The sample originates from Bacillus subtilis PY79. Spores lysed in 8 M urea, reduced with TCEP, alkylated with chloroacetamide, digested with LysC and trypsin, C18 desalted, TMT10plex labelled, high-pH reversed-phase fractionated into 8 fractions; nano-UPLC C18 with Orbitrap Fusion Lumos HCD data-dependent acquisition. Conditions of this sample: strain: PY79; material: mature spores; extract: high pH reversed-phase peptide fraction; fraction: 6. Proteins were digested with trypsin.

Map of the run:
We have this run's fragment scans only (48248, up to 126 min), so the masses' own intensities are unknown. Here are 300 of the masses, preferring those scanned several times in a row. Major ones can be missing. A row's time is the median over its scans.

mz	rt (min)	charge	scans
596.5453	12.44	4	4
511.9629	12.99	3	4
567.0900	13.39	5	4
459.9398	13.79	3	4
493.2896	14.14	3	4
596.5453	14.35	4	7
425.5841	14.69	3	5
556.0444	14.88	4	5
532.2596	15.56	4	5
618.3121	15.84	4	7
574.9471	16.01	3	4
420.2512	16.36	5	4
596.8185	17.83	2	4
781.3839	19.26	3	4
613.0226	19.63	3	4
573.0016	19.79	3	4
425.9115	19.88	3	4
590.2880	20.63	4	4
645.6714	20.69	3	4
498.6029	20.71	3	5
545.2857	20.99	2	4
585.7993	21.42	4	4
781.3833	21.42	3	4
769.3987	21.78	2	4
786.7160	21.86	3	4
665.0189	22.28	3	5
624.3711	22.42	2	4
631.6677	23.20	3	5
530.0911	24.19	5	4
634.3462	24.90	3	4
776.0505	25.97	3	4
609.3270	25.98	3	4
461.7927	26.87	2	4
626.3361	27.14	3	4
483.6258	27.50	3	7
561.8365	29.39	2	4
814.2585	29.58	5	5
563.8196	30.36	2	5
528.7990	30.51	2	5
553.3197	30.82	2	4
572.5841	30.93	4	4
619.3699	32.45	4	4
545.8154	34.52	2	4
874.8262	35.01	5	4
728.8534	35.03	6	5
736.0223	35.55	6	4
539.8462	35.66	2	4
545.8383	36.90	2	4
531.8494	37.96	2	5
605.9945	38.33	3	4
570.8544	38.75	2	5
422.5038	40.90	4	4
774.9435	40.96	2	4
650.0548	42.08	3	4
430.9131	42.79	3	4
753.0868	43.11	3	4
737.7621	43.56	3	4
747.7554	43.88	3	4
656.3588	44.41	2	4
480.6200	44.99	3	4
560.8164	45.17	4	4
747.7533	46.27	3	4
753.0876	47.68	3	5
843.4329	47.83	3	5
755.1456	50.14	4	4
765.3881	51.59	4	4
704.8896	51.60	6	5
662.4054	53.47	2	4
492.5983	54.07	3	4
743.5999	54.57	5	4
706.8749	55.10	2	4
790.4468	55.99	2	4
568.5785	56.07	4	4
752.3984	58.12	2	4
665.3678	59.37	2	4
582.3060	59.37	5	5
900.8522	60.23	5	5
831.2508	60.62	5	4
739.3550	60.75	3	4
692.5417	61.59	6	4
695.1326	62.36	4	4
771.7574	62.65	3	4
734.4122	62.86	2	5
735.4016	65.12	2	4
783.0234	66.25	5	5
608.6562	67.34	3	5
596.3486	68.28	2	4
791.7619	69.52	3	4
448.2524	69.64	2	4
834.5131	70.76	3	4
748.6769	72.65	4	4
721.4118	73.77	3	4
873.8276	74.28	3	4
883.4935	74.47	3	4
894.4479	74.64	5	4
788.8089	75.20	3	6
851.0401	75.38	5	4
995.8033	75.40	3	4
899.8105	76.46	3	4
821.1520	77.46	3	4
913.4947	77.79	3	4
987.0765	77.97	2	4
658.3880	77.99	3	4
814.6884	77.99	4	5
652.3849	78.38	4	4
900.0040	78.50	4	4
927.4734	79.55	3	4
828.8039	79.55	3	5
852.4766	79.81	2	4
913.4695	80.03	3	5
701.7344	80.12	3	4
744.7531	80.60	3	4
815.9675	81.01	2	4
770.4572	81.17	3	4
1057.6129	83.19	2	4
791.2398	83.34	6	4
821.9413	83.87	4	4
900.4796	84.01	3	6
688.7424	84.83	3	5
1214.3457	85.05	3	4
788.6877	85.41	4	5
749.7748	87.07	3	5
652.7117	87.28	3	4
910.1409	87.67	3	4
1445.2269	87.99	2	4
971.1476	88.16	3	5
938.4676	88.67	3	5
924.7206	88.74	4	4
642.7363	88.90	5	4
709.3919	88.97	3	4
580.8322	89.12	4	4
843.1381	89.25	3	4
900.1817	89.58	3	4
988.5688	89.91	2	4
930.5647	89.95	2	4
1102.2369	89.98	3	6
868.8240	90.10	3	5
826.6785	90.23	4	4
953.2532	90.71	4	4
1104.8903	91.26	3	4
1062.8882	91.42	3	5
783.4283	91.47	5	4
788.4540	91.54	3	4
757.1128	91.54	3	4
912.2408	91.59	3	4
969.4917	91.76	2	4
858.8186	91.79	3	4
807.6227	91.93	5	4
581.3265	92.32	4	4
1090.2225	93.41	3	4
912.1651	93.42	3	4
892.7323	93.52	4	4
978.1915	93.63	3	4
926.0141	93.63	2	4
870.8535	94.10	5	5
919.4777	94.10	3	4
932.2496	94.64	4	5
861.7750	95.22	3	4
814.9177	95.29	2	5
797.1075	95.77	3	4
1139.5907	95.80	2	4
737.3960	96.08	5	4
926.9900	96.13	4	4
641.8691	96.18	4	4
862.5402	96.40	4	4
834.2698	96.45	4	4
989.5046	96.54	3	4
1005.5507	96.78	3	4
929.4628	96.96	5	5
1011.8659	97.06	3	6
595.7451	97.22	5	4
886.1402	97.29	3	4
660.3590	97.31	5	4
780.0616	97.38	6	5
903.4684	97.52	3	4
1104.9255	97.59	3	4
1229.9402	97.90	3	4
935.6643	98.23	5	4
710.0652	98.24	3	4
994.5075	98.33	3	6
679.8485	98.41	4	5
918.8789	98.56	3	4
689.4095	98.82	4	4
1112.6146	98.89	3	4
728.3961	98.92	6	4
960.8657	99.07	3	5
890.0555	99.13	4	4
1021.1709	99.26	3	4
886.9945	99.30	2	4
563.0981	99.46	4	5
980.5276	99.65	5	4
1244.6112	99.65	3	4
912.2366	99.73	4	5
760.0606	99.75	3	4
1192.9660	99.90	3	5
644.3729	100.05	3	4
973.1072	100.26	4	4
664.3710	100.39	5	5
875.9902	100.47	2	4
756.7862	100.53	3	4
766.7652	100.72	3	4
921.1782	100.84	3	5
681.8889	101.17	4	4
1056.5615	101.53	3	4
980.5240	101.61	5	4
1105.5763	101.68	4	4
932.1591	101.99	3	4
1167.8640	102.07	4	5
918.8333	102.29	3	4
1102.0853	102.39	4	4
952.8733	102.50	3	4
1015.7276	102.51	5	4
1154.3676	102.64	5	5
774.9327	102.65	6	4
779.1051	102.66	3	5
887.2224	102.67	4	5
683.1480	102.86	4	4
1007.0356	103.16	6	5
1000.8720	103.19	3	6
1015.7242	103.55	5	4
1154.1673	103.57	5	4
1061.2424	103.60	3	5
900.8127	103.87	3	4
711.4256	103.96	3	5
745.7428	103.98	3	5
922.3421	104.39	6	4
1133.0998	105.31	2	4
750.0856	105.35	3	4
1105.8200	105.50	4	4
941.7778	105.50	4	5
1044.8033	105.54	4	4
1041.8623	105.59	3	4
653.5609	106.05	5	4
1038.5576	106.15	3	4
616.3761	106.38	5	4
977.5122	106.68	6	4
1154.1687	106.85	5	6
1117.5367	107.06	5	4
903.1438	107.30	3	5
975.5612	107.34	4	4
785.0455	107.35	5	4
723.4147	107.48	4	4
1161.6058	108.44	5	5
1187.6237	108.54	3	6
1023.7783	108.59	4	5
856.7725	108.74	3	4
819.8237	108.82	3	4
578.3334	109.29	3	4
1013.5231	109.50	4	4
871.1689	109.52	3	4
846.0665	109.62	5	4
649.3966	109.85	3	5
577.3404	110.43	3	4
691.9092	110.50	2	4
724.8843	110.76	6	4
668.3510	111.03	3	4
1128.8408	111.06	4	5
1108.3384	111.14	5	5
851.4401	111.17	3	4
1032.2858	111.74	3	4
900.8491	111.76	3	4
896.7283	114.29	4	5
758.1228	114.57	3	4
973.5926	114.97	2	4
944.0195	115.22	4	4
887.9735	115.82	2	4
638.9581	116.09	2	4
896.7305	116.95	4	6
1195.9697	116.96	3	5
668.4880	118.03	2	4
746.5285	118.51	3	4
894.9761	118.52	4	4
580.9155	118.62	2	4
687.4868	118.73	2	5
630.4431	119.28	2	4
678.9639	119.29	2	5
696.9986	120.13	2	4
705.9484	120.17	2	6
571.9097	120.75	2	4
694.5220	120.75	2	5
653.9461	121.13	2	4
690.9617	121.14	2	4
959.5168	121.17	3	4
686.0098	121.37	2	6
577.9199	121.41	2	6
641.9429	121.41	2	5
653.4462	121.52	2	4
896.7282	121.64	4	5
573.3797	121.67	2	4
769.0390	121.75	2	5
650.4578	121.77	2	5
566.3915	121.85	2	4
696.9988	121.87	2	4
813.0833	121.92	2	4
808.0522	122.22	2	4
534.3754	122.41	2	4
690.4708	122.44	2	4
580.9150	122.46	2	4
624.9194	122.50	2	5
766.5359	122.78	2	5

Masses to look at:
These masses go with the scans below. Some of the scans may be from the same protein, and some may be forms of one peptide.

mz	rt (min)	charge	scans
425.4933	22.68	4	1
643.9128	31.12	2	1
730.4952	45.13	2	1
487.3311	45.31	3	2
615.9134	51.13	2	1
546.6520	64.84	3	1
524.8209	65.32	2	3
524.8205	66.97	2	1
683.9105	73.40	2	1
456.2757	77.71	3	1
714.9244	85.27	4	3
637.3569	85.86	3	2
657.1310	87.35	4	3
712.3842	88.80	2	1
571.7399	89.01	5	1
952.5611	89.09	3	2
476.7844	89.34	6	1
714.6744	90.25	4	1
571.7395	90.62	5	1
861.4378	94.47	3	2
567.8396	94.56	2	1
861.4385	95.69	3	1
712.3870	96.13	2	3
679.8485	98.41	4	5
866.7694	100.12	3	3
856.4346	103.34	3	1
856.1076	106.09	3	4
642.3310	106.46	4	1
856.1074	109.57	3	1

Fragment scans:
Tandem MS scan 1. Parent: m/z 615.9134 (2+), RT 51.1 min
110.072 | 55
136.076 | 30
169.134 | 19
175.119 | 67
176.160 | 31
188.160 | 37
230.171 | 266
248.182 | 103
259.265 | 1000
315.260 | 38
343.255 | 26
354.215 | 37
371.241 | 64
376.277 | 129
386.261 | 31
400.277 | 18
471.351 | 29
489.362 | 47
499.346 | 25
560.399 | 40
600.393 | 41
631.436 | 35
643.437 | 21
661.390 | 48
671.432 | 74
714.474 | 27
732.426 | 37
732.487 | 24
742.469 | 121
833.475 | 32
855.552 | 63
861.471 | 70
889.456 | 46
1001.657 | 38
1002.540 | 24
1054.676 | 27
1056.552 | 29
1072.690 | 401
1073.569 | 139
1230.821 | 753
Annotation: {"230.171": "intact tag", "376.277": "y_1", "471.351": "y_2-H2O", "489.362": "y_2", "560.399": "y_3", "600.393": "b_3", "631.436": "y_4", "643.437": "a_4", "671.432": "b_4", "714.474": "a_5", "742.469": "b_5", "855.552": "b_6", "1230.821": "precursor"}
Best match: K(tmt)ELAAIK(tmt)
Chance of being right: 0.25
Alternatives: (tmt)-KELAAIK(tmt) 0.25; something else 0.50

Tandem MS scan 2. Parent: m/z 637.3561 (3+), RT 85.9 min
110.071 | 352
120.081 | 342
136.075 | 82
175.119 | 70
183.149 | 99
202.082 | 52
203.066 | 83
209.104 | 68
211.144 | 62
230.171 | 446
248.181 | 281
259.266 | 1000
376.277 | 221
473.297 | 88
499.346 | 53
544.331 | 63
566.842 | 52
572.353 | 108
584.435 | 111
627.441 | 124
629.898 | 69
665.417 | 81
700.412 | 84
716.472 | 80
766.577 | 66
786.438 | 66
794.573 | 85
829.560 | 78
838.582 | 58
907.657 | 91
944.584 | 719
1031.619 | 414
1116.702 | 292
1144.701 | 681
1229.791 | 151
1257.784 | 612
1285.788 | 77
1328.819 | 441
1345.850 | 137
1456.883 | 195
Annotation: {"120.081": "imm(F)", "202.082": "y_2-H2O", "203.066": "y_2-NH3", "230.171": "intact tag", "716.472": "b_2", "829.560": "b_3", "944.584": "b_4", "1031.619": "b_5", "1116.702": "a_6", "1144.701": "b_6", "1229.791": "a_7", "1257.784": "b_7", "1328.819": "b_8", "1456.883": "b_9"}
Best match: (tmt)-EK(tmt)IN(deam)SLIAQFSNS
Chance of being right: 0.99

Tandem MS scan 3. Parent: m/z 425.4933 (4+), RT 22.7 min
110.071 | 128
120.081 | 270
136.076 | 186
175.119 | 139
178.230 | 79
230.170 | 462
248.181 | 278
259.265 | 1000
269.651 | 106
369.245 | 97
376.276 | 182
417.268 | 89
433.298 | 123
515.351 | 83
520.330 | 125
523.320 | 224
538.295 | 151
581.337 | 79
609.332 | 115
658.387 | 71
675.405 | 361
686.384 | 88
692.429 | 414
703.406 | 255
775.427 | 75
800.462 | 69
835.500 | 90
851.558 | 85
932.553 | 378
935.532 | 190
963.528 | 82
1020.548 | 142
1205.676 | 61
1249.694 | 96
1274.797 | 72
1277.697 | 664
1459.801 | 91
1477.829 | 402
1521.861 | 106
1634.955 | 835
Annotation: {"136.076": "imm(Y)", "230.170": "intact tag", "376.276": "y_1", "515.351": "y_2-NH3", "523.320": "b_3-NH3", "686.384": "b_4-NH3", "703.406": "b_4", "800.462": "b_5", "835.500": "y_5-CH4SO", "932.553": "y_6-CH4SO", "935.532": "a_6", "963.528": "b_6", "1020.548": "b_7", "1249.694": "y_9-CH4SO"}
Best match: (tmt)-RPGYPYGM(ox)RK(tmt)
Chance of being right: 0.90

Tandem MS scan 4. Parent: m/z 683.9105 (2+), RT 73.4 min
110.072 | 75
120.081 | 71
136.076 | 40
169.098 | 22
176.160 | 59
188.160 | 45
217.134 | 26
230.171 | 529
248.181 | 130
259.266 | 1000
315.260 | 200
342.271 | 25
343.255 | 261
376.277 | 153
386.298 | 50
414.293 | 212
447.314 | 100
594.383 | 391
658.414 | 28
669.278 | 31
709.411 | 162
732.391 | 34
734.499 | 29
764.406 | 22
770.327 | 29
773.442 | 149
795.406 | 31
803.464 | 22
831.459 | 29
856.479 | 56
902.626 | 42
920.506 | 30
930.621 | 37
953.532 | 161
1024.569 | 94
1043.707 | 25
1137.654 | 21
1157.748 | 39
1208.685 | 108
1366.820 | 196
Annotation: {"120.081": "imm(F)", "169.098": "AP internal", "230.171": "intact tag", "315.260": "a_1", "343.255": "b_1", "376.277": "y_1", "386.298": "a_2", "414.293": "b_2", "447.314": "y_2", "594.383": "y_3", "658.414": "b_4", "709.411": "y_4", "773.442": "b_5", "856.479": "y_5", "920.506": "b_6", "953.532": "y_6", "1024.569": "y_7", "1366.820": "precursor"}
Best match: (tmt)-IAPFDFAK(tmt)
Chance of being right: 0.99

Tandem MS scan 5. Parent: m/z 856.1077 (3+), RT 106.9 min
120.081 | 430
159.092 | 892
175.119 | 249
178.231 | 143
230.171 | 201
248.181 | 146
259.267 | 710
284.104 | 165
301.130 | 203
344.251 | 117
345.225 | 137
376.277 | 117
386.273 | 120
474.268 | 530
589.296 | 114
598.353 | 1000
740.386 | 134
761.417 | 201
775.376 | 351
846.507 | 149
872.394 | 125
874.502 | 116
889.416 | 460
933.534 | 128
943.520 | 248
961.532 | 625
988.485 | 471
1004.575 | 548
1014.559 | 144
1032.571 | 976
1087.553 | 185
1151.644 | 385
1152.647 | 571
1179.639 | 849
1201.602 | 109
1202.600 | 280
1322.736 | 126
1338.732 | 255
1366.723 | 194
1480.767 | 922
Annotation: {"120.081": "imm(F)", "159.092": "imm(W)", "175.119": "y_1", "230.171": "intact tag", "301.130": "WN internal", "345.225": "y_3", "386.273": "b_1", "474.268": "y_4", "589.296": "y_5", "598.353": "b_3", "740.386": "b_10(2+)", "761.417": "b_4", "775.376": "y_6", "846.507": "a_5", "872.394": "y_7-NH3", "874.502": "b_5", "889.416": "y_7", "933.534": "a_6", "943.520": "b_6-H2O", "961.532": "b_6", "988.485": "y_8", "1004.575": "a_7", "1014.559": "b_7-H2O", "1032.571": "b_7", "1087.553": "y_9", "1151.644": "a_8", "1179.639": "b_8", "1201.602": "y_10"}
Best match: (tmt)-RPDYISAFWNVVNWDEVAR
Chance of being right: 0.99

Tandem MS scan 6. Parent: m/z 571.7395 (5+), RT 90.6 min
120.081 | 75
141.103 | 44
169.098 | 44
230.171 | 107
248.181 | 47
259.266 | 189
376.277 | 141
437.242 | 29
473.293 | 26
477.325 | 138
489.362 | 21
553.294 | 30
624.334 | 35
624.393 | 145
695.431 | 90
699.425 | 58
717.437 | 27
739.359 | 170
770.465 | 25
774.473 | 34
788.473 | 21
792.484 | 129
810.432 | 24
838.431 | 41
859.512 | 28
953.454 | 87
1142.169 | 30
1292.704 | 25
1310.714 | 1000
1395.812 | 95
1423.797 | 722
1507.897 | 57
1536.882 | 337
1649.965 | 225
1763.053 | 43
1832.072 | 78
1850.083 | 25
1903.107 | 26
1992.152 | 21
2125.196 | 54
Annotation: {"120.081": "imm(F)", "141.103": "AP-CO internal", "169.098": "AP internal", "230.171": "intact tag", "376.277": "y_1", "473.293": "DK(tmt) internal", "477.325": "y_2", "553.294": "b_3", "624.334": "b_4", "624.393": "y_3", "695.431": "y_4", "739.359": "b_5", "774.473": "y_5-H2O", "792.484": "y_5", "810.432": "a_6", "838.431": "b_6", "953.454": "b_7", "1292.704": "b_8-H2O", "1310.714": "b_8", "1395.812": "a_9", "1423.797": "b_9", "1536.882": "b_10", "1649.965": "b_11", "1763.053": "b_12", "1832.072": "b_13-H2O", "1850.083": "b_13", "1903.107": "b_14-H2O", "1992.152": "b_15"}
Best match: (tmt)-HEGADVDK(tmt)LILLSAAAPAFTK(tmt)
Chance of being right: 0.99

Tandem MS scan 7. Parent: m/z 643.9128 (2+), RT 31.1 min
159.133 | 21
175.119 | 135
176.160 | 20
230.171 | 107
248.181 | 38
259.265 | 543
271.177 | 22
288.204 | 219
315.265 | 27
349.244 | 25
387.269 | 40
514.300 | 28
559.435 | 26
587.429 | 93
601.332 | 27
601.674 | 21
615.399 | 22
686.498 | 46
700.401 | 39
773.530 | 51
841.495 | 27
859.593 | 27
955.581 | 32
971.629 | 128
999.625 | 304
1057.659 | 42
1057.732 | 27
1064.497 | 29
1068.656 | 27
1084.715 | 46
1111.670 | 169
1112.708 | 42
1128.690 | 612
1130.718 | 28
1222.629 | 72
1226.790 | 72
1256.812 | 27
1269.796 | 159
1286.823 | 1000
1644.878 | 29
Annotation: {"175.119": "y_1", "230.171": "intact tag", "271.177": "y_2-NH3", "288.204": "y_2", "514.300": "y_4", "559.435": "a_1", "587.429": "b_1", "601.332": "y_5", "686.498": "b_2", "700.401": "y_6", "773.530": "b_3", "971.629": "a_5", "999.625": "b_5", "1084.715": "a_6", "1112.708": "b_6", "1286.823": "precursor"}
Best match: (tmt)-K(tmt)VSPELR
Chance of being right: 0.99

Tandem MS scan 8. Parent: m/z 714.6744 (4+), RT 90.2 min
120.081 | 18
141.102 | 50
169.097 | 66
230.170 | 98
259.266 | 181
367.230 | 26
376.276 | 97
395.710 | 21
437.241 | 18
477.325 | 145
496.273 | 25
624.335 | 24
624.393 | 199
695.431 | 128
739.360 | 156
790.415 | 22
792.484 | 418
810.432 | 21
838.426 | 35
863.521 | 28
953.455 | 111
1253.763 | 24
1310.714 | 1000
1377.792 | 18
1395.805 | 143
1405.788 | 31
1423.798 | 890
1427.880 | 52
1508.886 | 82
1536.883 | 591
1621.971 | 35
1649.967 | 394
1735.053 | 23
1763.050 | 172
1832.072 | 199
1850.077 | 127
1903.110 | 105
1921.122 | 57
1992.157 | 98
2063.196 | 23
Annotation: {"120.081": "imm(F)", "141.102": "AP-CO internal", "169.097": "AP internal", "230.170": "intact tag", "367.230": "b_1", "376.276": "y_1", "477.325": "y_2", "496.273": "b_2", "624.335": "b_4", "624.393": "y_3", "695.431": "y_4", "739.360": "b_5", "792.484": "y_5", "810.432": "a_6", "838.426": "b_6", "863.521": "y_6", "953.455": "b_7", "1310.714": "b_8", "1395.805": "a_9", "1405.788": "b_9-H2O", "1423.798": "b_9", "1508.886": "a_10", "1536.883": "b_10", "1621.971": "a_11", "1649.967": "b_11", "1735.053": "a_12", "1763.050": "b_12", "1832.072": "b_13-H2O", "1850.077": "b_13", "1903.110": "b_14-H2O", "1921.122": "b_14", "1992.157": "b_15", "2063.196": "b_16"}
Best match: (tmt)-HEGADVDK(tmt)LILLSAAAPAFTK(tmt) at M+1
Chance of being right: 0.99

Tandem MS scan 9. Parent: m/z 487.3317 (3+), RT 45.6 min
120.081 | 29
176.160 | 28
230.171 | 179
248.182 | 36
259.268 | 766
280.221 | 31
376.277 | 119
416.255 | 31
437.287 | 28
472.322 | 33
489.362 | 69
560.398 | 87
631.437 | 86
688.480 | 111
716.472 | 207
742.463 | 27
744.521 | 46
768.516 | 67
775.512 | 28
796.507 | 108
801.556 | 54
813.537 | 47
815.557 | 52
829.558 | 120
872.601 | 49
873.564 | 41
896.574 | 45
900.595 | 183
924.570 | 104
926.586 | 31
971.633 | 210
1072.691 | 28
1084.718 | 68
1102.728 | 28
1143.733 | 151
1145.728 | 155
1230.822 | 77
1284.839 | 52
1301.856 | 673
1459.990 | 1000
Annotation: {"230.171": "intact tag", "376.277": "y_1", "437.287": "y_6(2+)", "489.362": "y_2", "560.398": "y_3", "631.437": "y_4", "688.480": "a_2", "716.472": "b_2", "744.521": "y_5", "801.556": "a_3", "829.558": "b_3", "872.601": "a_4", "873.564": "y_6", "900.595": "b_4", "971.633": "b_5", "1084.718": "b_6", "1459.990": "precursor"}
Best match: (tmt)-K(tmt)ELAAIK(tmt)
Chance of being right: 0.95

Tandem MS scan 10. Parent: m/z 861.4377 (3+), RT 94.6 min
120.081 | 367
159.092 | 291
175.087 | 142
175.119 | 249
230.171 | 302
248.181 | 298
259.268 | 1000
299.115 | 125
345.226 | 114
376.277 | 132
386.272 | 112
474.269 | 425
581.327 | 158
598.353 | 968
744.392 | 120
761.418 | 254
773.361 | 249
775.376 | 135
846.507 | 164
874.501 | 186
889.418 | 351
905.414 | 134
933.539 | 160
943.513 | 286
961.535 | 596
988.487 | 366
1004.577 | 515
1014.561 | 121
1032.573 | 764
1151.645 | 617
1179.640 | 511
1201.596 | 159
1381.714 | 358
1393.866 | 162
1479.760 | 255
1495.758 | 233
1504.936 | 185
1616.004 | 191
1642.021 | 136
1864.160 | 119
Compared with scan 5, the neutral mass is about 15.99 Da heavier. The peaks in common include scan 5's b_8, y_1, y_3, y_4, y_6, y_7, y_8 and y_10.
Annotation: {"120.081": "imm(F)", "159.092": "imm(W)", "175.119": "y_1", "230.171": "intact tag", "345.226": "y_3", "386.272": "b_1", "474.269": "y_4", "581.327": "b_3-NH3", "598.353": "b_3", "744.392": "b_4-NH3", "761.418": "b_4", "775.376": "y_6", "846.507": "a_5", "874.501": "b_5", "889.418": "y_7", "933.539": "a_6", "961.535": "b_6", "988.487": "y_8", "1004.577": "a_7", "1014.561": "b_7-H2O", "1032.573": "b_7", "1151.645": "a_8", "1179.640": "b_8", "1201.596": "y_10", "1381.714": "b_9", "1495.758": "b_10"}
Best match: (tmt)-RPDYISAFW(ox)NVVNWDEVAR
Chance of being right: 0.75
Alternatives: something else 0.25

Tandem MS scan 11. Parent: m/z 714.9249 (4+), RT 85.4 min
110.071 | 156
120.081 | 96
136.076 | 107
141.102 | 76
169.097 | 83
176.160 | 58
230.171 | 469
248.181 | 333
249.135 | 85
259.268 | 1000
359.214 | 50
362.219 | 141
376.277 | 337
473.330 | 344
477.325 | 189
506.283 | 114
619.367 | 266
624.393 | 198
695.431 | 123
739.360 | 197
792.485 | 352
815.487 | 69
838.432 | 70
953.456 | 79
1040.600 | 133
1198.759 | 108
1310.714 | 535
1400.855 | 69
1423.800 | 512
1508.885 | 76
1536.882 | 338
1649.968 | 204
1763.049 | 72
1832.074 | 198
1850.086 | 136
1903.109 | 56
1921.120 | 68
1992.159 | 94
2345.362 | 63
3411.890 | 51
Annotation: {"110.071": "imm(H)", "120.081": "imm(F)", "141.102": "AP-CO internal", "169.097": "AP internal", "230.171": "intact tag", "376.277": "y_1", "477.325": "y_2", "624.393": "y_3", "695.431": "y_4", "739.360": "b_5", "792.485": "y_5", "838.432": "b_6", "953.456": "b_7", "1310.714": "b_8", "1423.800": "b_9", "1508.885": "a_10", "1536.882": "b_10", "1649.968": "b_11", "1763.049": "b_12", "1832.074": "b_13-H2O", "1850.086": "b_13", "1903.109": "b_14-H2O", "1921.120": "b_14", "1992.159": "b_15"}
Best match: (tmt)-HEGADVDK(tmt)LILLSAAAPAFTK(tmt) at M+2
Chance of being right: 0.99

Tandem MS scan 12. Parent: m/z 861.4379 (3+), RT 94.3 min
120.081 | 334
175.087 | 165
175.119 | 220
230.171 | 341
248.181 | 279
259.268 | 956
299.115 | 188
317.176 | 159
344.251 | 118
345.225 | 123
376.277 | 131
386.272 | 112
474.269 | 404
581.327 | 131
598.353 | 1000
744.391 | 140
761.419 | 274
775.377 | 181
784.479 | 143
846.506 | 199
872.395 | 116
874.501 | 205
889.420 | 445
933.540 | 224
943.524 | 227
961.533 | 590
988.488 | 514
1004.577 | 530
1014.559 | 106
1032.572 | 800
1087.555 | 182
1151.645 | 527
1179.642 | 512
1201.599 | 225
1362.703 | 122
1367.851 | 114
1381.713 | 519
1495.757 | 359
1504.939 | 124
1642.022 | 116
Compared with scan 5, this peptide measures about 15.99 Da heavier. The peaks in common include that scan's y_1, y_3, y_4, y_6, y_7, y_8, y_9 and y_10.
Annotation: {"120.081": "imm(F)", "175.119": "y_1", "230.171": "intact tag", "345.225": "y_3", "386.272": "b_1", "474.269": "y_4", "581.327": "b_3-NH3", "598.353": "b_3", "744.391": "b_4-NH3", "761.419": "b_4", "775.377": "y_6", "846.506": "a_5", "872.395": "y_7-NH3", "874.501": "b_5", "889.420": "y_7", "933.540": "a_6", "943.524": "b_6-H2O", "961.533": "b_6", "988.488": "y_8", "1004.577": "a_7", "1014.559": "b_7-H2O", "1032.572": "b_7", "1087.555": "y_9", "1151.645": "a_8", "1179.642": "b_8", "1201.599": "y_10", "1381.713": "b_9", "1495.757": "b_10"}
Best match: (tmt)-RPDYISAFW(ox)NVVNWDEVAR
Chance of being right: 0.90

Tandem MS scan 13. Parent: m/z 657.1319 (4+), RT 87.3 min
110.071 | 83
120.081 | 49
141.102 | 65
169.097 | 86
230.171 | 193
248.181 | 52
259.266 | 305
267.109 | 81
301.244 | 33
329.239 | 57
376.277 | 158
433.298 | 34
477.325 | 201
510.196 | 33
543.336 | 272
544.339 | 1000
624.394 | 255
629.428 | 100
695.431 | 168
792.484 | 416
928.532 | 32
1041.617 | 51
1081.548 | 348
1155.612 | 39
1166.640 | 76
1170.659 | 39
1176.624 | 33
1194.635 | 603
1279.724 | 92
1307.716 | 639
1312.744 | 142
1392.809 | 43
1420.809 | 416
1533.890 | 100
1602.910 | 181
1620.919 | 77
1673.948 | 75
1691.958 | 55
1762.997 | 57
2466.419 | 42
Against scan 6, the neutral mass is about 229.16 Da lighter. Shared peaks include that scan's y_1, y_2, y_3, y_4 and y_5. Moved by the same mass: scan 6's b_5 to 510.196, b_8 to 1081.548, b_9 to 1194.635, b_10 to 1307.716, b_11 to 1420.809.
Annotation: {"110.071": "imm(H)", "120.081": "imm(F)", "141.102": "AP-CO internal", "169.097": "AP internal", "230.171": "intact tag", "267.109": "b_2", "376.277": "y_1", "477.325": "y_2", "510.196": "b_5", "624.394": "y_3", "695.431": "y_4", "792.484": "y_5", "1081.548": "b_8", "1166.640": "a_9", "1176.624": "b_9-H2O", "1194.635": "b_9", "1279.724": "a_10", "1307.716": "b_10", "1392.809": "a_11", "1420.809": "b_11", "1533.890": "b_12", "1602.910": "b_13-H2O", "1620.919": "b_13", "1673.948": "b_14-H2O", "1691.958": "b_14", "1762.997": "b_15"}
Best match: HEGADVDK(tmt)LILLSAAAPAFTK(tmt)
Chance of being right: 0.99

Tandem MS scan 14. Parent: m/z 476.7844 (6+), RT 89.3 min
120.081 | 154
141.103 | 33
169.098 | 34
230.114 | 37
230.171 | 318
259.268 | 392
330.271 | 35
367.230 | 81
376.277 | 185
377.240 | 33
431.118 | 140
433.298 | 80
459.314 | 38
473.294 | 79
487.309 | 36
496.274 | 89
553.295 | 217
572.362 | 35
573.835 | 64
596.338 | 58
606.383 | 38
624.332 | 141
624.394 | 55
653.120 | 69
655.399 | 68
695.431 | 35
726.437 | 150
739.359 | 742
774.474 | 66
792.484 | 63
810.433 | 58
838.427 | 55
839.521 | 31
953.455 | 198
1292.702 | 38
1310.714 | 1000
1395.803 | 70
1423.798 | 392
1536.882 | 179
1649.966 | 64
Annotation: {"120.081": "imm(F)", "141.103": "AP-CO internal", "169.098": "AP internal", "230.114": "SAA internal", "230.171": "intact tag", "367.230": "b_1", "376.277": "y_1", "459.314": "y_2-H2O", "473.294": "DK(tmt) internal", "496.274": "b_2", "553.295": "b_3", "572.362": "VDK(tmt) internal", "596.338": "a_4", "606.383": "y_3-H2O", "624.332": "b_4", "624.394": "y_3", "695.431": "y_4", "739.359": "b_5", "774.474": "y_5-H2O", "792.484": "y_5", "810.433": "a_6", "838.427": "b_6", "953.455": "b_7", "1292.702": "b_8-H2O", "1310.714": "b_8", "1395.803": "a_9", "1423.798": "b_9", "1536.882": "b_10", "1649.966": "b_11"}
Best match: (tmt)-HEGADVDK(tmt)LILLSAAAPAFTK(tmt) at M+1
Chance of being right: 0.99

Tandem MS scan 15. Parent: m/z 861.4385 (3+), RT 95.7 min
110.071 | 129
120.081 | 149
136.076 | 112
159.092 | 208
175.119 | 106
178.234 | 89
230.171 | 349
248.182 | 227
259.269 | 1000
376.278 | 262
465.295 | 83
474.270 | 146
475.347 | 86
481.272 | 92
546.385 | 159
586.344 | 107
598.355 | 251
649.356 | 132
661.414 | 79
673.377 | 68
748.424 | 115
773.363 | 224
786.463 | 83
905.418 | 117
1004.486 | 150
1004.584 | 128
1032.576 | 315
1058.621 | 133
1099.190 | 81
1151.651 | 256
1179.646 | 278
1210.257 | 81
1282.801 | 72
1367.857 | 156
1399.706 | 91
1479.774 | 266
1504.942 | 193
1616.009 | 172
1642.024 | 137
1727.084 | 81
The same precursor as scan 12. A modification may sit on another residue here, which would move the fragments between the two sites. Shared peaks include that scan's b_3, b_7, b_8, y_1 and y_4.
Annotation: {"120.081": "imm(F)", "136.076": "imm(Y)", "159.092": "imm(W)", "175.119": "y_1", "230.171": "intact tag", "474.270": "y_4", "481.272": "b_6(2+)", "598.355": "b_3", "773.363": "y_6-H2O", "905.418": "y_7", "1004.486": "y_8", "1004.584": "a_7", "1032.576": "b_7", "1151.651": "a_8", "1179.646": "b_8", "1479.774": "b_10"}
Best match: (tmt)-RPDYISAFWNVVNW(ox)DEVAR
Chance of being right: 0.70
Alternatives: something else 0.30

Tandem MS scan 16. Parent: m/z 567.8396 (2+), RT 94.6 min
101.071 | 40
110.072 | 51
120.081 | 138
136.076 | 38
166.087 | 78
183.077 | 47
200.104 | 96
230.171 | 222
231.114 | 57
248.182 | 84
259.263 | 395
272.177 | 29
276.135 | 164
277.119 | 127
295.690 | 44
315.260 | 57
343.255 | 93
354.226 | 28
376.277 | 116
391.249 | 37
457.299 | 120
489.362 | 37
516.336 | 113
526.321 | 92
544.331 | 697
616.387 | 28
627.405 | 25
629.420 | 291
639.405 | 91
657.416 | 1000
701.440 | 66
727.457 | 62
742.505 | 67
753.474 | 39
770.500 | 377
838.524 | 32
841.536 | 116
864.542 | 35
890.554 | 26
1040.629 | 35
Annotation: {"101.071": "imm(Q)", "120.081": "imm(F)", "166.087": "y_1", "200.104": "AQ internal", "230.171": "intact tag", "276.135": "y_2-H2O", "277.119": "y_2-NH3", "315.260": "a_1", "343.255": "b_1", "457.299": "b_2", "516.336": "a_3", "526.321": "b_3-H2O", "544.331": "b_3", "629.420": "a_4", "639.405": "b_4-H2O", "657.416": "b_4", "742.505": "a_5", "753.474": "b_5-NH3", "770.500": "b_5", "841.536": "b_6"}
Best match: (tmt)-INSLIAQF
Chance of being right: 0.99

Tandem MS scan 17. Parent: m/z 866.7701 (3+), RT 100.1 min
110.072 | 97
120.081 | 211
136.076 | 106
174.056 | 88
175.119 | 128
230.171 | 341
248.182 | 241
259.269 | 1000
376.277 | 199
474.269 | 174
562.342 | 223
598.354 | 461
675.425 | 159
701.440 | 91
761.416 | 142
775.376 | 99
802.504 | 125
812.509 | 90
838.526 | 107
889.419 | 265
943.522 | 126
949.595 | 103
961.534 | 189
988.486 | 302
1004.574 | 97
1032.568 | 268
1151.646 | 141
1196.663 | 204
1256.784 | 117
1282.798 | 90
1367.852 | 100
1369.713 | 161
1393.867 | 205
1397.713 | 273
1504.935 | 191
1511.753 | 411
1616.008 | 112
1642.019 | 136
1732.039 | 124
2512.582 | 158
Against scan 5, the neutral mass is about 31.99 Da heavier. Shared peaks include that scan's b_4, b_6, b_7, y_1, y_4, y_6, y_7 and y_8.
Annotation: {"120.081": "imm(F)", "136.076": "imm(Y)", "175.119": "y_1", "230.171": "intact tag", "474.269": "y_4", "598.354": "b_3", "761.416": "b_4", "775.376": "y_6", "889.419": "y_7", "943.522": "b_6-H2O", "961.534": "b_6", "988.486": "y_8", "1004.574": "a_7", "1032.568": "b_7", "1369.713": "a_9", "1397.713": "b_9", "1511.753": "b_10"}
Best match: (tmt)-RPDYISAFW(diox)NVVNWDEVAR
Chance of being right: 0.85
Alternatives: something else 0.15

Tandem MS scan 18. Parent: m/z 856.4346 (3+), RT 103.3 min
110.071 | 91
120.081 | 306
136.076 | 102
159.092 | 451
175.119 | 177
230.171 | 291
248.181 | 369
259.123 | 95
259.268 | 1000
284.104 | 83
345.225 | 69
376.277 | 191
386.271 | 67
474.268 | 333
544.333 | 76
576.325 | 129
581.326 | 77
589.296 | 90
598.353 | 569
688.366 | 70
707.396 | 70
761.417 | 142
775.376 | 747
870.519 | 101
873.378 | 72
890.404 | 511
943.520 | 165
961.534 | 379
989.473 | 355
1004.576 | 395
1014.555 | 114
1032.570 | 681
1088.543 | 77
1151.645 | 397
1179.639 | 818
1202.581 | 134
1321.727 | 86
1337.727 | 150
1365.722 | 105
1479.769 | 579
Against scan 5, the neutral mass is about 0.98 Da heavier. Recurring here: scan 5's b_6, b_7, b_8, y_1, y_3, y_4, y_5 and y_6. Shifted by that mass: scan 5's y_7 to 890.404, y_8 to 989.473, y_9 to 1088.543, y_10 to 1202.581.
Annotation: {"120.081": "imm(F)", "136.076": "imm(Y)", "159.092": "imm(W)", "175.119": "y_1", "230.171": "intact tag", "345.225": "y_3", "386.271": "b_1", "474.268": "y_4", "581.326": "b_3-NH3", "589.296": "y_5", "598.353": "b_3", "761.417": "b_4", "775.376": "y_6", "873.378": "y_7-NH3", "890.404": "y_7", "943.520": "b_6-H2O", "961.534": "b_6", "989.473": "y_8", "1004.576": "a_7", "1014.555": "b_7-H2O", "1032.570": "b_7", "1088.543": "y_9", "1151.645": "a_8", "1179.639": "b_8", "1202.581": "y_10", "1337.727": "a_9", "1365.722": "b_9", "1479.769": "b_10"}
Best match: (tmt)-RPDYISAFWNVVN(deam)WDEVAR
Chance of being right: 0.99

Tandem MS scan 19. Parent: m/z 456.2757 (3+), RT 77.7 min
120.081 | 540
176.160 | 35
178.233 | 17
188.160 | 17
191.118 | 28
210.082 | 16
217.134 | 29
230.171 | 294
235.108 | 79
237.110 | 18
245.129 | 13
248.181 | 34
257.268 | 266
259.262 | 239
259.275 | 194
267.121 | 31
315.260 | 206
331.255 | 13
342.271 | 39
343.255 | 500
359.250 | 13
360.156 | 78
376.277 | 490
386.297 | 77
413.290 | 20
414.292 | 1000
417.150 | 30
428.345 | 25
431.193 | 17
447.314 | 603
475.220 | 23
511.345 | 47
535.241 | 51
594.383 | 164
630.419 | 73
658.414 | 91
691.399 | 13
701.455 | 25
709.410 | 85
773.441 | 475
The same neutral mass as scan 4, at another charge, but 4 min later. The peaks in common include that scan's b_1, b_2, b_4, b_5, y_1, y_2, y_3 and y_4.
Annotation: {"120.081": "imm(F)", "217.134": "PF-CO internal", "230.171": "intact tag", "245.129": "PF internal", "315.260": "a_1", "343.255": "b_1", "359.250": "y_1-NH3", "360.156": "PFD internal", "376.277": "y_1", "386.297": "a_2", "414.292": "b_2", "431.193": "APFD internal", "447.314": "y_2", "511.345": "b_3", "594.383": "y_3", "630.419": "a_4", "658.414": "b_4", "691.399": "y_4-H2O", "709.410": "y_4", "773.441": "b_5"}
Best match: (tmt)-IAPFDFAK(tmt)
Chance of being right: 0.99

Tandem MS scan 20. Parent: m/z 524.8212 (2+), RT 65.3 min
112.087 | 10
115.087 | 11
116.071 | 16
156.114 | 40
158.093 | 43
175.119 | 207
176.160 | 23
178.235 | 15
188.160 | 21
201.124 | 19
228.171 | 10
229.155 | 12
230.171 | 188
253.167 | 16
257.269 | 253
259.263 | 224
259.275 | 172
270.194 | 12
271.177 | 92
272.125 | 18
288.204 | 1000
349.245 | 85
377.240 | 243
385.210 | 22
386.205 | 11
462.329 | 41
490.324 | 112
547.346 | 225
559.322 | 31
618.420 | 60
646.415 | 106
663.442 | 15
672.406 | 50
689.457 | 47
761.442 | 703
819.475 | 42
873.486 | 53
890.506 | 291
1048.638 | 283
Annotation: {"112.087": "imm(R-NH3)", "158.093": "y_1-NH3", "175.119": "y_1", "230.171": "intact tag", "270.194": "y_2-H2O", "271.177": "y_2-NH3", "272.125": "GVD internal", "288.204": "y_2", "349.245": "a_1", "377.240": "b_1", "385.210": "IGVD internal", "386.205": "y_3-NH3", "462.329": "a_2", "490.324": "b_2", "547.346": "b_3", "559.322": "y_5", "618.420": "a_4", "646.415": "b_4", "672.406": "y_6", "761.442": "b_5", "1048.638": "precursor"}
Best match: (tmt)-FIGVDLR
Chance of being right: 0.99

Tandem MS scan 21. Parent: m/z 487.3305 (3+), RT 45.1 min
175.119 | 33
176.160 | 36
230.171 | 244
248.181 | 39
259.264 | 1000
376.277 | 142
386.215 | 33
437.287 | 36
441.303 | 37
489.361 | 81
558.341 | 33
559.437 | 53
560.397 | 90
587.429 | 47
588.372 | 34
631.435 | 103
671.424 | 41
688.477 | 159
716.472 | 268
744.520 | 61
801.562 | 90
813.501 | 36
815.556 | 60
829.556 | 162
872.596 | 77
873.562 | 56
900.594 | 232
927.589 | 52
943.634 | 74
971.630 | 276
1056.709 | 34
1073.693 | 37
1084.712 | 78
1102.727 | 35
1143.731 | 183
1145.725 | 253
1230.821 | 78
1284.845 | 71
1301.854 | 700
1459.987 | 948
Same precursor as scan 9. Recurring here: scan 9's b_6, y_1, y_2, y_3, y_4, y_5, y_6 and y_6(2+).
Annotation: {"230.171": "intact tag", "376.277": "y_1", "437.287": "y_6(2+)", "489.361": "y_2", "559.437": "a_1", "560.397": "y_3", "587.429": "b_1", "631.435": "y_4", "688.477": "a_2", "716.472": "b_2", "744.520": "y_5", "801.562": "a_3", "829.556": "b_3", "872.596": "a_4", "873.562": "y_6", "900.594": "b_4", "943.634": "a_5", "971.630": "b_5", "1084.712": "b_6", "1459.987": "precursor"}
Best match: (tmt)-K(tmt)ELAAIK(tmt)
Chance of being right: 0.95

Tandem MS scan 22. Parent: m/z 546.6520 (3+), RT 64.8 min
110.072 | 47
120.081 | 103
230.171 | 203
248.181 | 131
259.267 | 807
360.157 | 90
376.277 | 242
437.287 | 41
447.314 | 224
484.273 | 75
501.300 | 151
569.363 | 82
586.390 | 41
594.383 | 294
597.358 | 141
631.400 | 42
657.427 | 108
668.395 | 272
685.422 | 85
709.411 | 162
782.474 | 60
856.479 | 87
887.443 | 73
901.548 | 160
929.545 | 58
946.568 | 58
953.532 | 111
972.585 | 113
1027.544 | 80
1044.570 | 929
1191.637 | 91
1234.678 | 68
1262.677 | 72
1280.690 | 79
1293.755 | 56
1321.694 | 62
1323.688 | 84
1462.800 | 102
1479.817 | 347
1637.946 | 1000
Compared with scan 4, the neutral mass is about 271.13 Da heavier. The peaks in common include scan 4's y_1, y_2, y_3, y_4, y_5 and y_6. Shifted by that mass: scan 4's b_2 to 685.422 (b_4 here), b_4 to 929.545 (b_6 here), b_5 to 1044.570 (b_7 here), b_6 to 1191.637 (b_8 here).
Annotation: {"120.081": "imm(F)", "230.171": "intact tag", "360.157": "PFD internal", "376.277": "y_1", "447.314": "y_2", "484.273": "b_2-NH3", "501.300": "b_2", "586.390": "a_3", "594.383": "y_3", "597.358": "b_3-NH3", "657.427": "a_4", "668.395": "b_4-NH3", "685.422": "b_4", "709.411": "y_4", "782.474": "b_5", "856.479": "y_5", "901.548": "a_6", "929.545": "b_6", "953.532": "y_6", "1027.544": "b_7-NH3", "1044.570": "b_7", "1191.637": "b_8", "1234.678": "a_9", "1262.677": "b_9", "1293.755": "y_9", "1637.946": "precursor"}
Best match: (tmt)-DRIAPFDFAK(tmt)
Chance of being right: 0.99

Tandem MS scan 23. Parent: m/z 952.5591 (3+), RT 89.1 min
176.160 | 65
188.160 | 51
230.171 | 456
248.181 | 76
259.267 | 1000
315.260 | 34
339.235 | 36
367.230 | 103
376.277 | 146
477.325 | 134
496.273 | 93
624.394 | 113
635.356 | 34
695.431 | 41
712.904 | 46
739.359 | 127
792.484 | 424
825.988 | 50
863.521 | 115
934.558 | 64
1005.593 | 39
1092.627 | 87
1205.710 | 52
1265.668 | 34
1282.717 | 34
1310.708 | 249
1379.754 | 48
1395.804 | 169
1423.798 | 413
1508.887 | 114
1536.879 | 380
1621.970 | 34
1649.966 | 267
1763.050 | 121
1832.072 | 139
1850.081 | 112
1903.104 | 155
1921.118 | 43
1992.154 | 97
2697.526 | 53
Annotation: {"230.171": "intact tag", "339.235": "a_1", "367.230": "b_1", "376.277": "y_1", "477.325": "y_2", "496.273": "b_2", "624.394": "y_3", "695.431": "y_4", "739.359": "b_5", "792.484": "y_5", "863.521": "y_6", "934.558": "y_7", "1005.593": "y_8", "1092.627": "y_9", "1205.710": "y_10", "1282.717": "a_8", "1310.708": "b_8", "1395.804": "a_9", "1423.798": "b_9", "1508.887": "a_10", "1536.879": "b_10", "1621.970": "a_11", "1649.966": "b_11", "1763.050": "b_12", "1832.072": "b_13-H2O", "1850.081": "b_13", "1903.104": "b_14-H2O", "1921.118": "b_14", "1992.154": "b_15"}
Best match: (tmt)-HEGADVDK(tmt)LILLSAAAPAFTK(tmt) at M+1
Chance of being right: 0.99

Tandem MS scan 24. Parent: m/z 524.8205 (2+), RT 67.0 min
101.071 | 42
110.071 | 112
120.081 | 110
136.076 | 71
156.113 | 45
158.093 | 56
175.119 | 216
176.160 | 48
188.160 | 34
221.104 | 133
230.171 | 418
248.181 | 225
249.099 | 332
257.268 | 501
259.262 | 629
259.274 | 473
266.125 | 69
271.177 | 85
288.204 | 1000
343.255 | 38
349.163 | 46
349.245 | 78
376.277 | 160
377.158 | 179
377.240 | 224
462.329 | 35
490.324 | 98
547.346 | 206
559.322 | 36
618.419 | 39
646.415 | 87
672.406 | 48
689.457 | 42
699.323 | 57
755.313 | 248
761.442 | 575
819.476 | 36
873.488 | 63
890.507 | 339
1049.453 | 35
Same precursor as scan 20, but 2 min later. The peaks in common include scan 20's b_2, b_3, b_4, b_5, y_1, y_2, y_5 and y_6.
Annotation: {"120.081": "imm(F)", "158.093": "y_1-NH3", "175.119": "y_1", "230.171": "intact tag", "271.177": "y_2-NH3", "288.204": "y_2", "349.245": "a_1", "377.240": "b_1", "462.329": "a_2", "490.324": "b_2", "547.346": "b_3", "559.322": "y_5", "618.419": "a_4", "646.415": "b_4", "672.406": "y_6", "761.442": "b_5"}
Best match: (tmt)-FIGVDLR
Chance of being right: 0.99

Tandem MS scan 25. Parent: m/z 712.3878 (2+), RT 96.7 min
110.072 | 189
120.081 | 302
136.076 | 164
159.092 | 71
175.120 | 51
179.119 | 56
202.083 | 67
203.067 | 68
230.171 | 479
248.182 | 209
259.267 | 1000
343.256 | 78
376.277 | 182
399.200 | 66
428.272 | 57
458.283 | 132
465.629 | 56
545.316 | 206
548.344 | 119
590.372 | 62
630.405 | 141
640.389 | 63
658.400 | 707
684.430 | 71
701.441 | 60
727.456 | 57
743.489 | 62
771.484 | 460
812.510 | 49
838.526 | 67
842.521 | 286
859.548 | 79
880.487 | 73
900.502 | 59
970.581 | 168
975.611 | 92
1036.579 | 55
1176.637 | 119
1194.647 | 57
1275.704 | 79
Relative to scan 2, the neutral mass is about 486.29 Da lighter. Moved by the same mass: scan 2's b_6 to 658.400 (b_4 here), b_7 to 771.484 (b_5 here), b_8 to 842.521 (b_6 here), b_9 to 970.581 (b_7 here).
Annotation: {"120.081": "imm(F)", "202.083": "y_2-H2O", "203.067": "y_2-NH3", "230.171": "intact tag", "343.256": "b_1", "458.283": "b_2", "545.316": "b_3", "630.405": "a_4", "640.389": "b_4-H2O", "658.400": "b_4", "743.489": "a_5", "771.484": "b_5", "842.521": "b_6", "970.581": "b_7"}
Best match: (tmt)-IN(deam)SLIAQFSNS
Chance of being right: 0.99

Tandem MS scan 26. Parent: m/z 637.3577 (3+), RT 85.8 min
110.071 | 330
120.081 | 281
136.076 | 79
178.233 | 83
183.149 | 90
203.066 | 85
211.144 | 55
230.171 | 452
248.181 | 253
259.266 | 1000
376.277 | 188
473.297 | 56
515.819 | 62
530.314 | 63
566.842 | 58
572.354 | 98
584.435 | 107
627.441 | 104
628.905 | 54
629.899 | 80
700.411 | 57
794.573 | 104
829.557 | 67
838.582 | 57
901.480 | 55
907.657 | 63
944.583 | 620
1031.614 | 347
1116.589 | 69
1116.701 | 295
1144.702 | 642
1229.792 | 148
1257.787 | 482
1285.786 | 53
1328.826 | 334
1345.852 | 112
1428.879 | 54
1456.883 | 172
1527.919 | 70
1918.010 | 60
Same precursor as scan 2 and at about the same time. The peaks in common include scan 2's b_3, b_4, b_5, b_6, b_7, b_8 and b_9.
Annotation: {"120.081": "imm(F)", "203.066": "y_2-NH3", "230.171": "intact tag", "829.557": "b_3", "944.583": "b_4", "1031.614": "b_5", "1116.701": "a_6", "1144.702": "b_6", "1229.792": "a_7", "1257.787": "b_7", "1328.826": "b_8", "1456.883": "b_9"}
Best match: (tmt)-EK(tmt)IN(deam)SLIAQFSNS
Chance of being right: 0.99

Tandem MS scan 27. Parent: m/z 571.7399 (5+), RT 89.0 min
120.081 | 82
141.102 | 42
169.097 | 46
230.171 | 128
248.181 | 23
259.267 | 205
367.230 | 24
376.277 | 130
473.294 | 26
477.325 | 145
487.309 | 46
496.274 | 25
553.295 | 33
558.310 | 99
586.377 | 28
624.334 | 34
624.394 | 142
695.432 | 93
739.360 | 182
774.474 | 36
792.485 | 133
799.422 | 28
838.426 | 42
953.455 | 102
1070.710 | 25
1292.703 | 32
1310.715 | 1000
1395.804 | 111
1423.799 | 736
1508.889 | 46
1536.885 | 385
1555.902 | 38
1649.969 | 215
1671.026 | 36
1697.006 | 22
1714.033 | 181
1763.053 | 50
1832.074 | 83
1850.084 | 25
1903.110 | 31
Same precursor as scan 6, but 2 min earlier. The peaks in common include scan 6's b_11, b_12, b_13, y_1, y_2, y_3, y_4 and y_5.
Annotation: {"120.081": "imm(F)", "141.102": "AP-CO internal", "169.097": "AP internal", "230.171": "intact tag", "367.230": "b_1", "376.277": "y_1", "473.294": "DK(tmt) internal", "477.325": "y_2", "496.274": "b_2", "553.295": "b_3", "586.377": "DK(tmt)L internal", "624.334": "b_4", "624.394": "y_3", "695.432": "y_4", "739.360": "b_5", "774.474": "y_5-H2O", "792.485": "y_5", "838.426": "b_6", "953.455": "b_7", "1292.703": "b_8-H2O", "1310.715": "b_8", "1395.804": "a_9", "1423.799": "b_9", "1508.889": "a_10", "1536.885": "b_10", "1649.969": "b_11", "1763.053": "b_12", "1832.074": "b_13-H2O", "1850.084": "b_13", "1903.110": "b_14-H2O"}
Best match: (tmt)-HEGADVDK(tmt)LILLSAAAPAFTK(tmt)
Chance of being right: 0.99

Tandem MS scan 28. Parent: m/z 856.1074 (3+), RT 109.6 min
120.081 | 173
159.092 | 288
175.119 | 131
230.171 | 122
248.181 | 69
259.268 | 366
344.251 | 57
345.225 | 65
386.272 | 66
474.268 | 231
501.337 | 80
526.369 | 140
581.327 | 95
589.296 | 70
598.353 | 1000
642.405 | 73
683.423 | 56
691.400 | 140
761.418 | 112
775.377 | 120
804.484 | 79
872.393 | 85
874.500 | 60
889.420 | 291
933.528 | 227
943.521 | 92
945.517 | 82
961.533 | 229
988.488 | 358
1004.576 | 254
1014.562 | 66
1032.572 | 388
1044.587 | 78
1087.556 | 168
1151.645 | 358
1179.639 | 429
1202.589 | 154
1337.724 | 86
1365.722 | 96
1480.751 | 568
The same precursor as scan 5, but 3 min later. The peaks in common include scan 5's y_1, y_3, y_4, y_5, y_6, y_7, y_8 and y_9.
Annotation: {"120.081": "imm(F)", "159.092": "imm(W)", "175.119": "y_1", "230.171": "intact tag", "345.225": "y_3", "386.272": "b_1", "474.268": "y_4", "581.327": "b_3-NH3", "589.296": "y_5", "598.353": "b_3", "761.418": "b_4", "775.377": "y_6", "872.393": "y_7-NH3", "874.500": "b_5", "889.420": "y_7", "943.521": "b_6-H2O", "961.533": "b_6", "988.488": "y_8", "1004.576": "a_7", "1014.562": "b_7-H2O", "1032.572": "b_7", "1087.556": "y_9", "1151.645": "a_8", "1179.639": "b_8", "1337.724": "a_9", "1365.722": "b_9"}
Best match: (tmt)-RPDYISAFWNVVNWDEVAR
Chance of being right: 0.99

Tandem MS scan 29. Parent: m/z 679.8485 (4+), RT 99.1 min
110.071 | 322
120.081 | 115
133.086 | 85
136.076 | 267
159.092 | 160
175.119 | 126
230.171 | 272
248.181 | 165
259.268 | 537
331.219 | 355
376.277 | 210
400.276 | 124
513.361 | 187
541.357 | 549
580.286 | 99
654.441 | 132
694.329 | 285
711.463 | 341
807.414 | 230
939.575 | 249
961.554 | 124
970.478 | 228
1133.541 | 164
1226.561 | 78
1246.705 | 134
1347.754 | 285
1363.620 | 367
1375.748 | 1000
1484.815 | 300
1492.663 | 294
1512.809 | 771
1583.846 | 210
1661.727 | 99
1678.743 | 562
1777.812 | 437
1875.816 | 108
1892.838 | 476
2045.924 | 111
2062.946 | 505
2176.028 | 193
Annotation: {"110.071": "imm(H)", "136.076": "imm(Y)", "159.092": "imm(W)", "175.119": "y_1", "230.171": "intact tag", "331.219": "b_1", "400.276": "a_2", "513.361": "a_3", "541.357": "b_3", "580.286": "y_4", "654.441": "b_4", "694.329": "y_5", "711.463": "b_5", "807.414": "y_6", "939.575": "b_7", "970.478": "y_7", "1133.541": "y_8", "1347.754": "a_10", "1375.748": "b_10", "1484.815": "a_11", "1492.663": "y_11", "1512.809": "b_11", "1583.846": "b_12", "1661.727": "y_12-NH3", "1678.743": "y_12", "1777.812": "y_13", "1875.816": "y_14-NH3", "1892.838": "y_14", "2045.924": "y_16-NH3", "2062.946": "y_16", "2176.028": "y_17"}
Best match: (tmt)-TPILGLDVWEHAYYLNYQNR with a sodium ion in place of a proton (+21.982 Da); the site is not settled
Chance of being right: 0.90

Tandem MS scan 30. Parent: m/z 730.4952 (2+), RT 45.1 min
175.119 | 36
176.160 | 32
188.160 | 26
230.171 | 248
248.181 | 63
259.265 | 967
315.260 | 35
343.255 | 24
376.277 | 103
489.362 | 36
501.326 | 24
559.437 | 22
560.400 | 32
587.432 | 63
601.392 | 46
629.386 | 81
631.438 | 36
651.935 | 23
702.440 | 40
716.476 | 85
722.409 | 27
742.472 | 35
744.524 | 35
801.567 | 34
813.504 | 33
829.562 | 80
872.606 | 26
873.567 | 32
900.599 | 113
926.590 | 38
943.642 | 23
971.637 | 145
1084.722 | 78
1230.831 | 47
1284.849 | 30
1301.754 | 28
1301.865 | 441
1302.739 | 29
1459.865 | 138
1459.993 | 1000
The same neutral mass as scan 9, in a different charge state and at about the same time. Shared peaks include that scan's b_5, b_6, y_1, y_2, y_3, y_4, y_5 and y_6.
Annotation: {"230.171": "intact tag", "376.277": "y_1", "489.362": "y_2", "559.437": "a_1", "560.400": "y_3", "587.432": "b_1", "631.438": "y_4", "716.476": "b_2", "744.524": "y_5", "801.567": "a_3", "829.562": "b_3", "872.606": "a_4", "873.567": "y_6", "900.599": "b_4", "943.642": "a_5", "971.637": "b_5", "1084.722": "b_6", "1459.993": "precursor"}
Best match: (tmt)-K(tmt)ELAAIK(tmt)
Chance of being right: 0.95

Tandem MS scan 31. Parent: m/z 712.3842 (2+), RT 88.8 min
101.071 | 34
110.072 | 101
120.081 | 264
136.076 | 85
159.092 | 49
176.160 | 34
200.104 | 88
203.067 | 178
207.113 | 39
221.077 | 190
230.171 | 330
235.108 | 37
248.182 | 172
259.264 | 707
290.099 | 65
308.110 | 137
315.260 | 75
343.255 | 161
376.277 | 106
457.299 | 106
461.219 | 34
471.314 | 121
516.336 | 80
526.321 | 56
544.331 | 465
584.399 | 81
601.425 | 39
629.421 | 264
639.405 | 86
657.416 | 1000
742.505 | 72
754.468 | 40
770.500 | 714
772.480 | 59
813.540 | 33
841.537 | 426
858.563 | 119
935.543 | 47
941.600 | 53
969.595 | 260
Compared with scan 16, this peptide measures about 289.09 Da heavier. Recurring here: scan 16's b_1, b_2, b_3, b_4, b_5 and b_6.
Annotation: {"101.071": "imm(Q)", "120.081": "imm(F)", "200.104": "AQ internal", "203.067": "y_2-H2O", "207.113": "FS-CO internal", "221.077": "y_2", "230.171": "intact tag", "235.108": "FS internal", "290.099": "y_3-H2O", "308.110": "y_3", "315.260": "a_1", "343.255": "b_1", "457.299": "b_2", "516.336": "a_3", "526.321": "b_3-H2O", "544.331": "b_3", "629.421": "a_4", "639.405": "b_4-H2O", "657.416": "b_4", "742.505": "a_5", "770.500": "b_5", "813.540": "a_6", "841.537": "b_6", "941.600": "a_7", "969.595": "b_7"}
Best match: (tmt)-INSLIAQFSN(deam)S
Chance of being right: 0.98

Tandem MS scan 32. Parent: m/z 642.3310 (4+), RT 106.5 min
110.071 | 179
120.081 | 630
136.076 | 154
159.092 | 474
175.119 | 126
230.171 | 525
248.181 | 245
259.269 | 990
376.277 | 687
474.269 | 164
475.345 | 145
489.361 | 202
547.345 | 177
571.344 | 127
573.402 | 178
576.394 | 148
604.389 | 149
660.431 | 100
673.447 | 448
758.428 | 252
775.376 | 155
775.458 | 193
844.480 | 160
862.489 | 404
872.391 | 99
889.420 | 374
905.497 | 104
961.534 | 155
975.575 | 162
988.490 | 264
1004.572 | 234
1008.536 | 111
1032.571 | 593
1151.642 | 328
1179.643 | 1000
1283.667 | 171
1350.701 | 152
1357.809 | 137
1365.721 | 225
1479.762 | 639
Same neutral mass as scan 28, in a different charge state, but 3 min earlier. The peaks in common include that scan's b_7, b_8, b_9, y_1, y_4, y_6, y_7 and y_8.
Annotation: {"120.081": "imm(F)", "136.076": "imm(Y)", "159.092": "imm(W)", "175.119": "y_1", "230.171": "intact tag", "474.269": "y_4", "775.376": "y_6", "872.391": "y_7-NH3", "889.420": "y_7", "961.534": "b_6", "988.490": "y_8", "1004.572": "a_7", "1032.571": "b_7", "1151.642": "a_8", "1179.643": "b_8", "1283.667": "precursor(2+)", "1365.721": "b_9", "1479.762": "b_10"}
Best match: (tmt)-RPDYISAFWNVVNWDEVAR
Chance of being right: 0.99

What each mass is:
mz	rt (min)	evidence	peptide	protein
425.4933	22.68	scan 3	(tmt)-RPGYPYGM(ox)RK(tmt)	yisY
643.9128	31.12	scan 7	(tmt)-K(tmt)VSPELR	yisY
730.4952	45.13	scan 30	(tmt)-K(tmt)ELAAIK(tmt)	yisY
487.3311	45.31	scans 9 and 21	(tmt)-K(tmt)ELAAIK(tmt)	yisY
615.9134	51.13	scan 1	K(tmt)ELAAIK(tmt) (only a guess)	yisY, if the peptide is right
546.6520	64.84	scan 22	(tmt)-DRIAPFDFAK(tmt)	yisY
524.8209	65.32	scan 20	(tmt)-FIGVDLR	yisY
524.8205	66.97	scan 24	(tmt)-FIGVDLR	yisY
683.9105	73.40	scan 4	(tmt)-IAPFDFAK(tmt)	yisY
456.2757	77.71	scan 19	(tmt)-IAPFDFAK(tmt)	yisY
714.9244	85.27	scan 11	(tmt)-HEGADVDK(tmt)LILLSAAAPAFTK(tmt) at M+2	yisY
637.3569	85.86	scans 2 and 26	(tmt)-EK(tmt)IN(deam)SLIAQFSNS	yisY
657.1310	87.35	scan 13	HEGADVDK(tmt)LILLSAAAPAFTK(tmt)	yisY
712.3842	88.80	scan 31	(tmt)-INSLIAQFSN(deam)S	yisY
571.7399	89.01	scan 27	(tmt)-HEGADVDK(tmt)LILLSAAAPAFTK(tmt)	yisY
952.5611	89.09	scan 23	(tmt)-HEGADVDK(tmt)LILLSAAAPAFTK(tmt) at M+1	yisY
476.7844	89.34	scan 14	(tmt)-HEGADVDK(tmt)LILLSAAAPAFTK(tmt) at M+1	yisY
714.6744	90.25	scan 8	(tmt)-HEGADVDK(tmt)LILLSAAAPAFTK(tmt) at M+1	yisY
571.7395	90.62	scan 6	(tmt)-HEGADVDK(tmt)LILLSAAAPAFTK(tmt)	yisY
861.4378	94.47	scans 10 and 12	(tmt)-RPDYISAFW(ox)NVVNWDEVAR	sodA
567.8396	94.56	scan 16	(tmt)-INSLIAQF	yisY
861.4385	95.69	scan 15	(tmt)-RPDYISAFWNVVNW(ox)DEVAR (uncertain)	sodA, if the peptide is right
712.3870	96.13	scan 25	(tmt)-IN(deam)SLIAQFSNS	yisY
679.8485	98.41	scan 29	(tmt)-TPILGLDVWEHAYYLNYQNR and a sodium ion in place of a proton (+21.982 Da), position not fixed by the fragments	sodA
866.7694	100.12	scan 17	(tmt)-RPDYISAFW(diox)NVVNWDEVAR	sodA
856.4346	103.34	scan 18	(tmt)-RPDYISAFWNVVN(deam)WDEVAR	sodA
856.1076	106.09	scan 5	(tmt)-RPDYISAFWNVVNWDEVAR	sodA
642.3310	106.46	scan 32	(tmt)-RPDYISAFWNVVNWDEVAR	sodA
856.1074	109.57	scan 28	(tmt)-RPDYISAFWNVVNWDEVAR	sodA

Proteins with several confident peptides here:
- Scans 2, 3, 4, 6, 7, 8, 9, 11, 13, 14, 16, 19, 20, 21, 22, 23, 24, 25, 26, 27, 30 and 31: 10 peptides of AB hydrolase superfamily protein YisY (yisY, O06734). These scans cover residues 51-57, 109-139, 168-174, 203-209, 220-229 and 256-268 of its 268 residues. Scan 1 may belong here too.
- Scans 5, 12, 17, 18, 28, 29 and 32: 2 peptides of Superoxide dismutase [Mn] (sodA, P54375). These scans cover residues 158-196 of its 202 residues. Scans 10 and 15 may belong here too.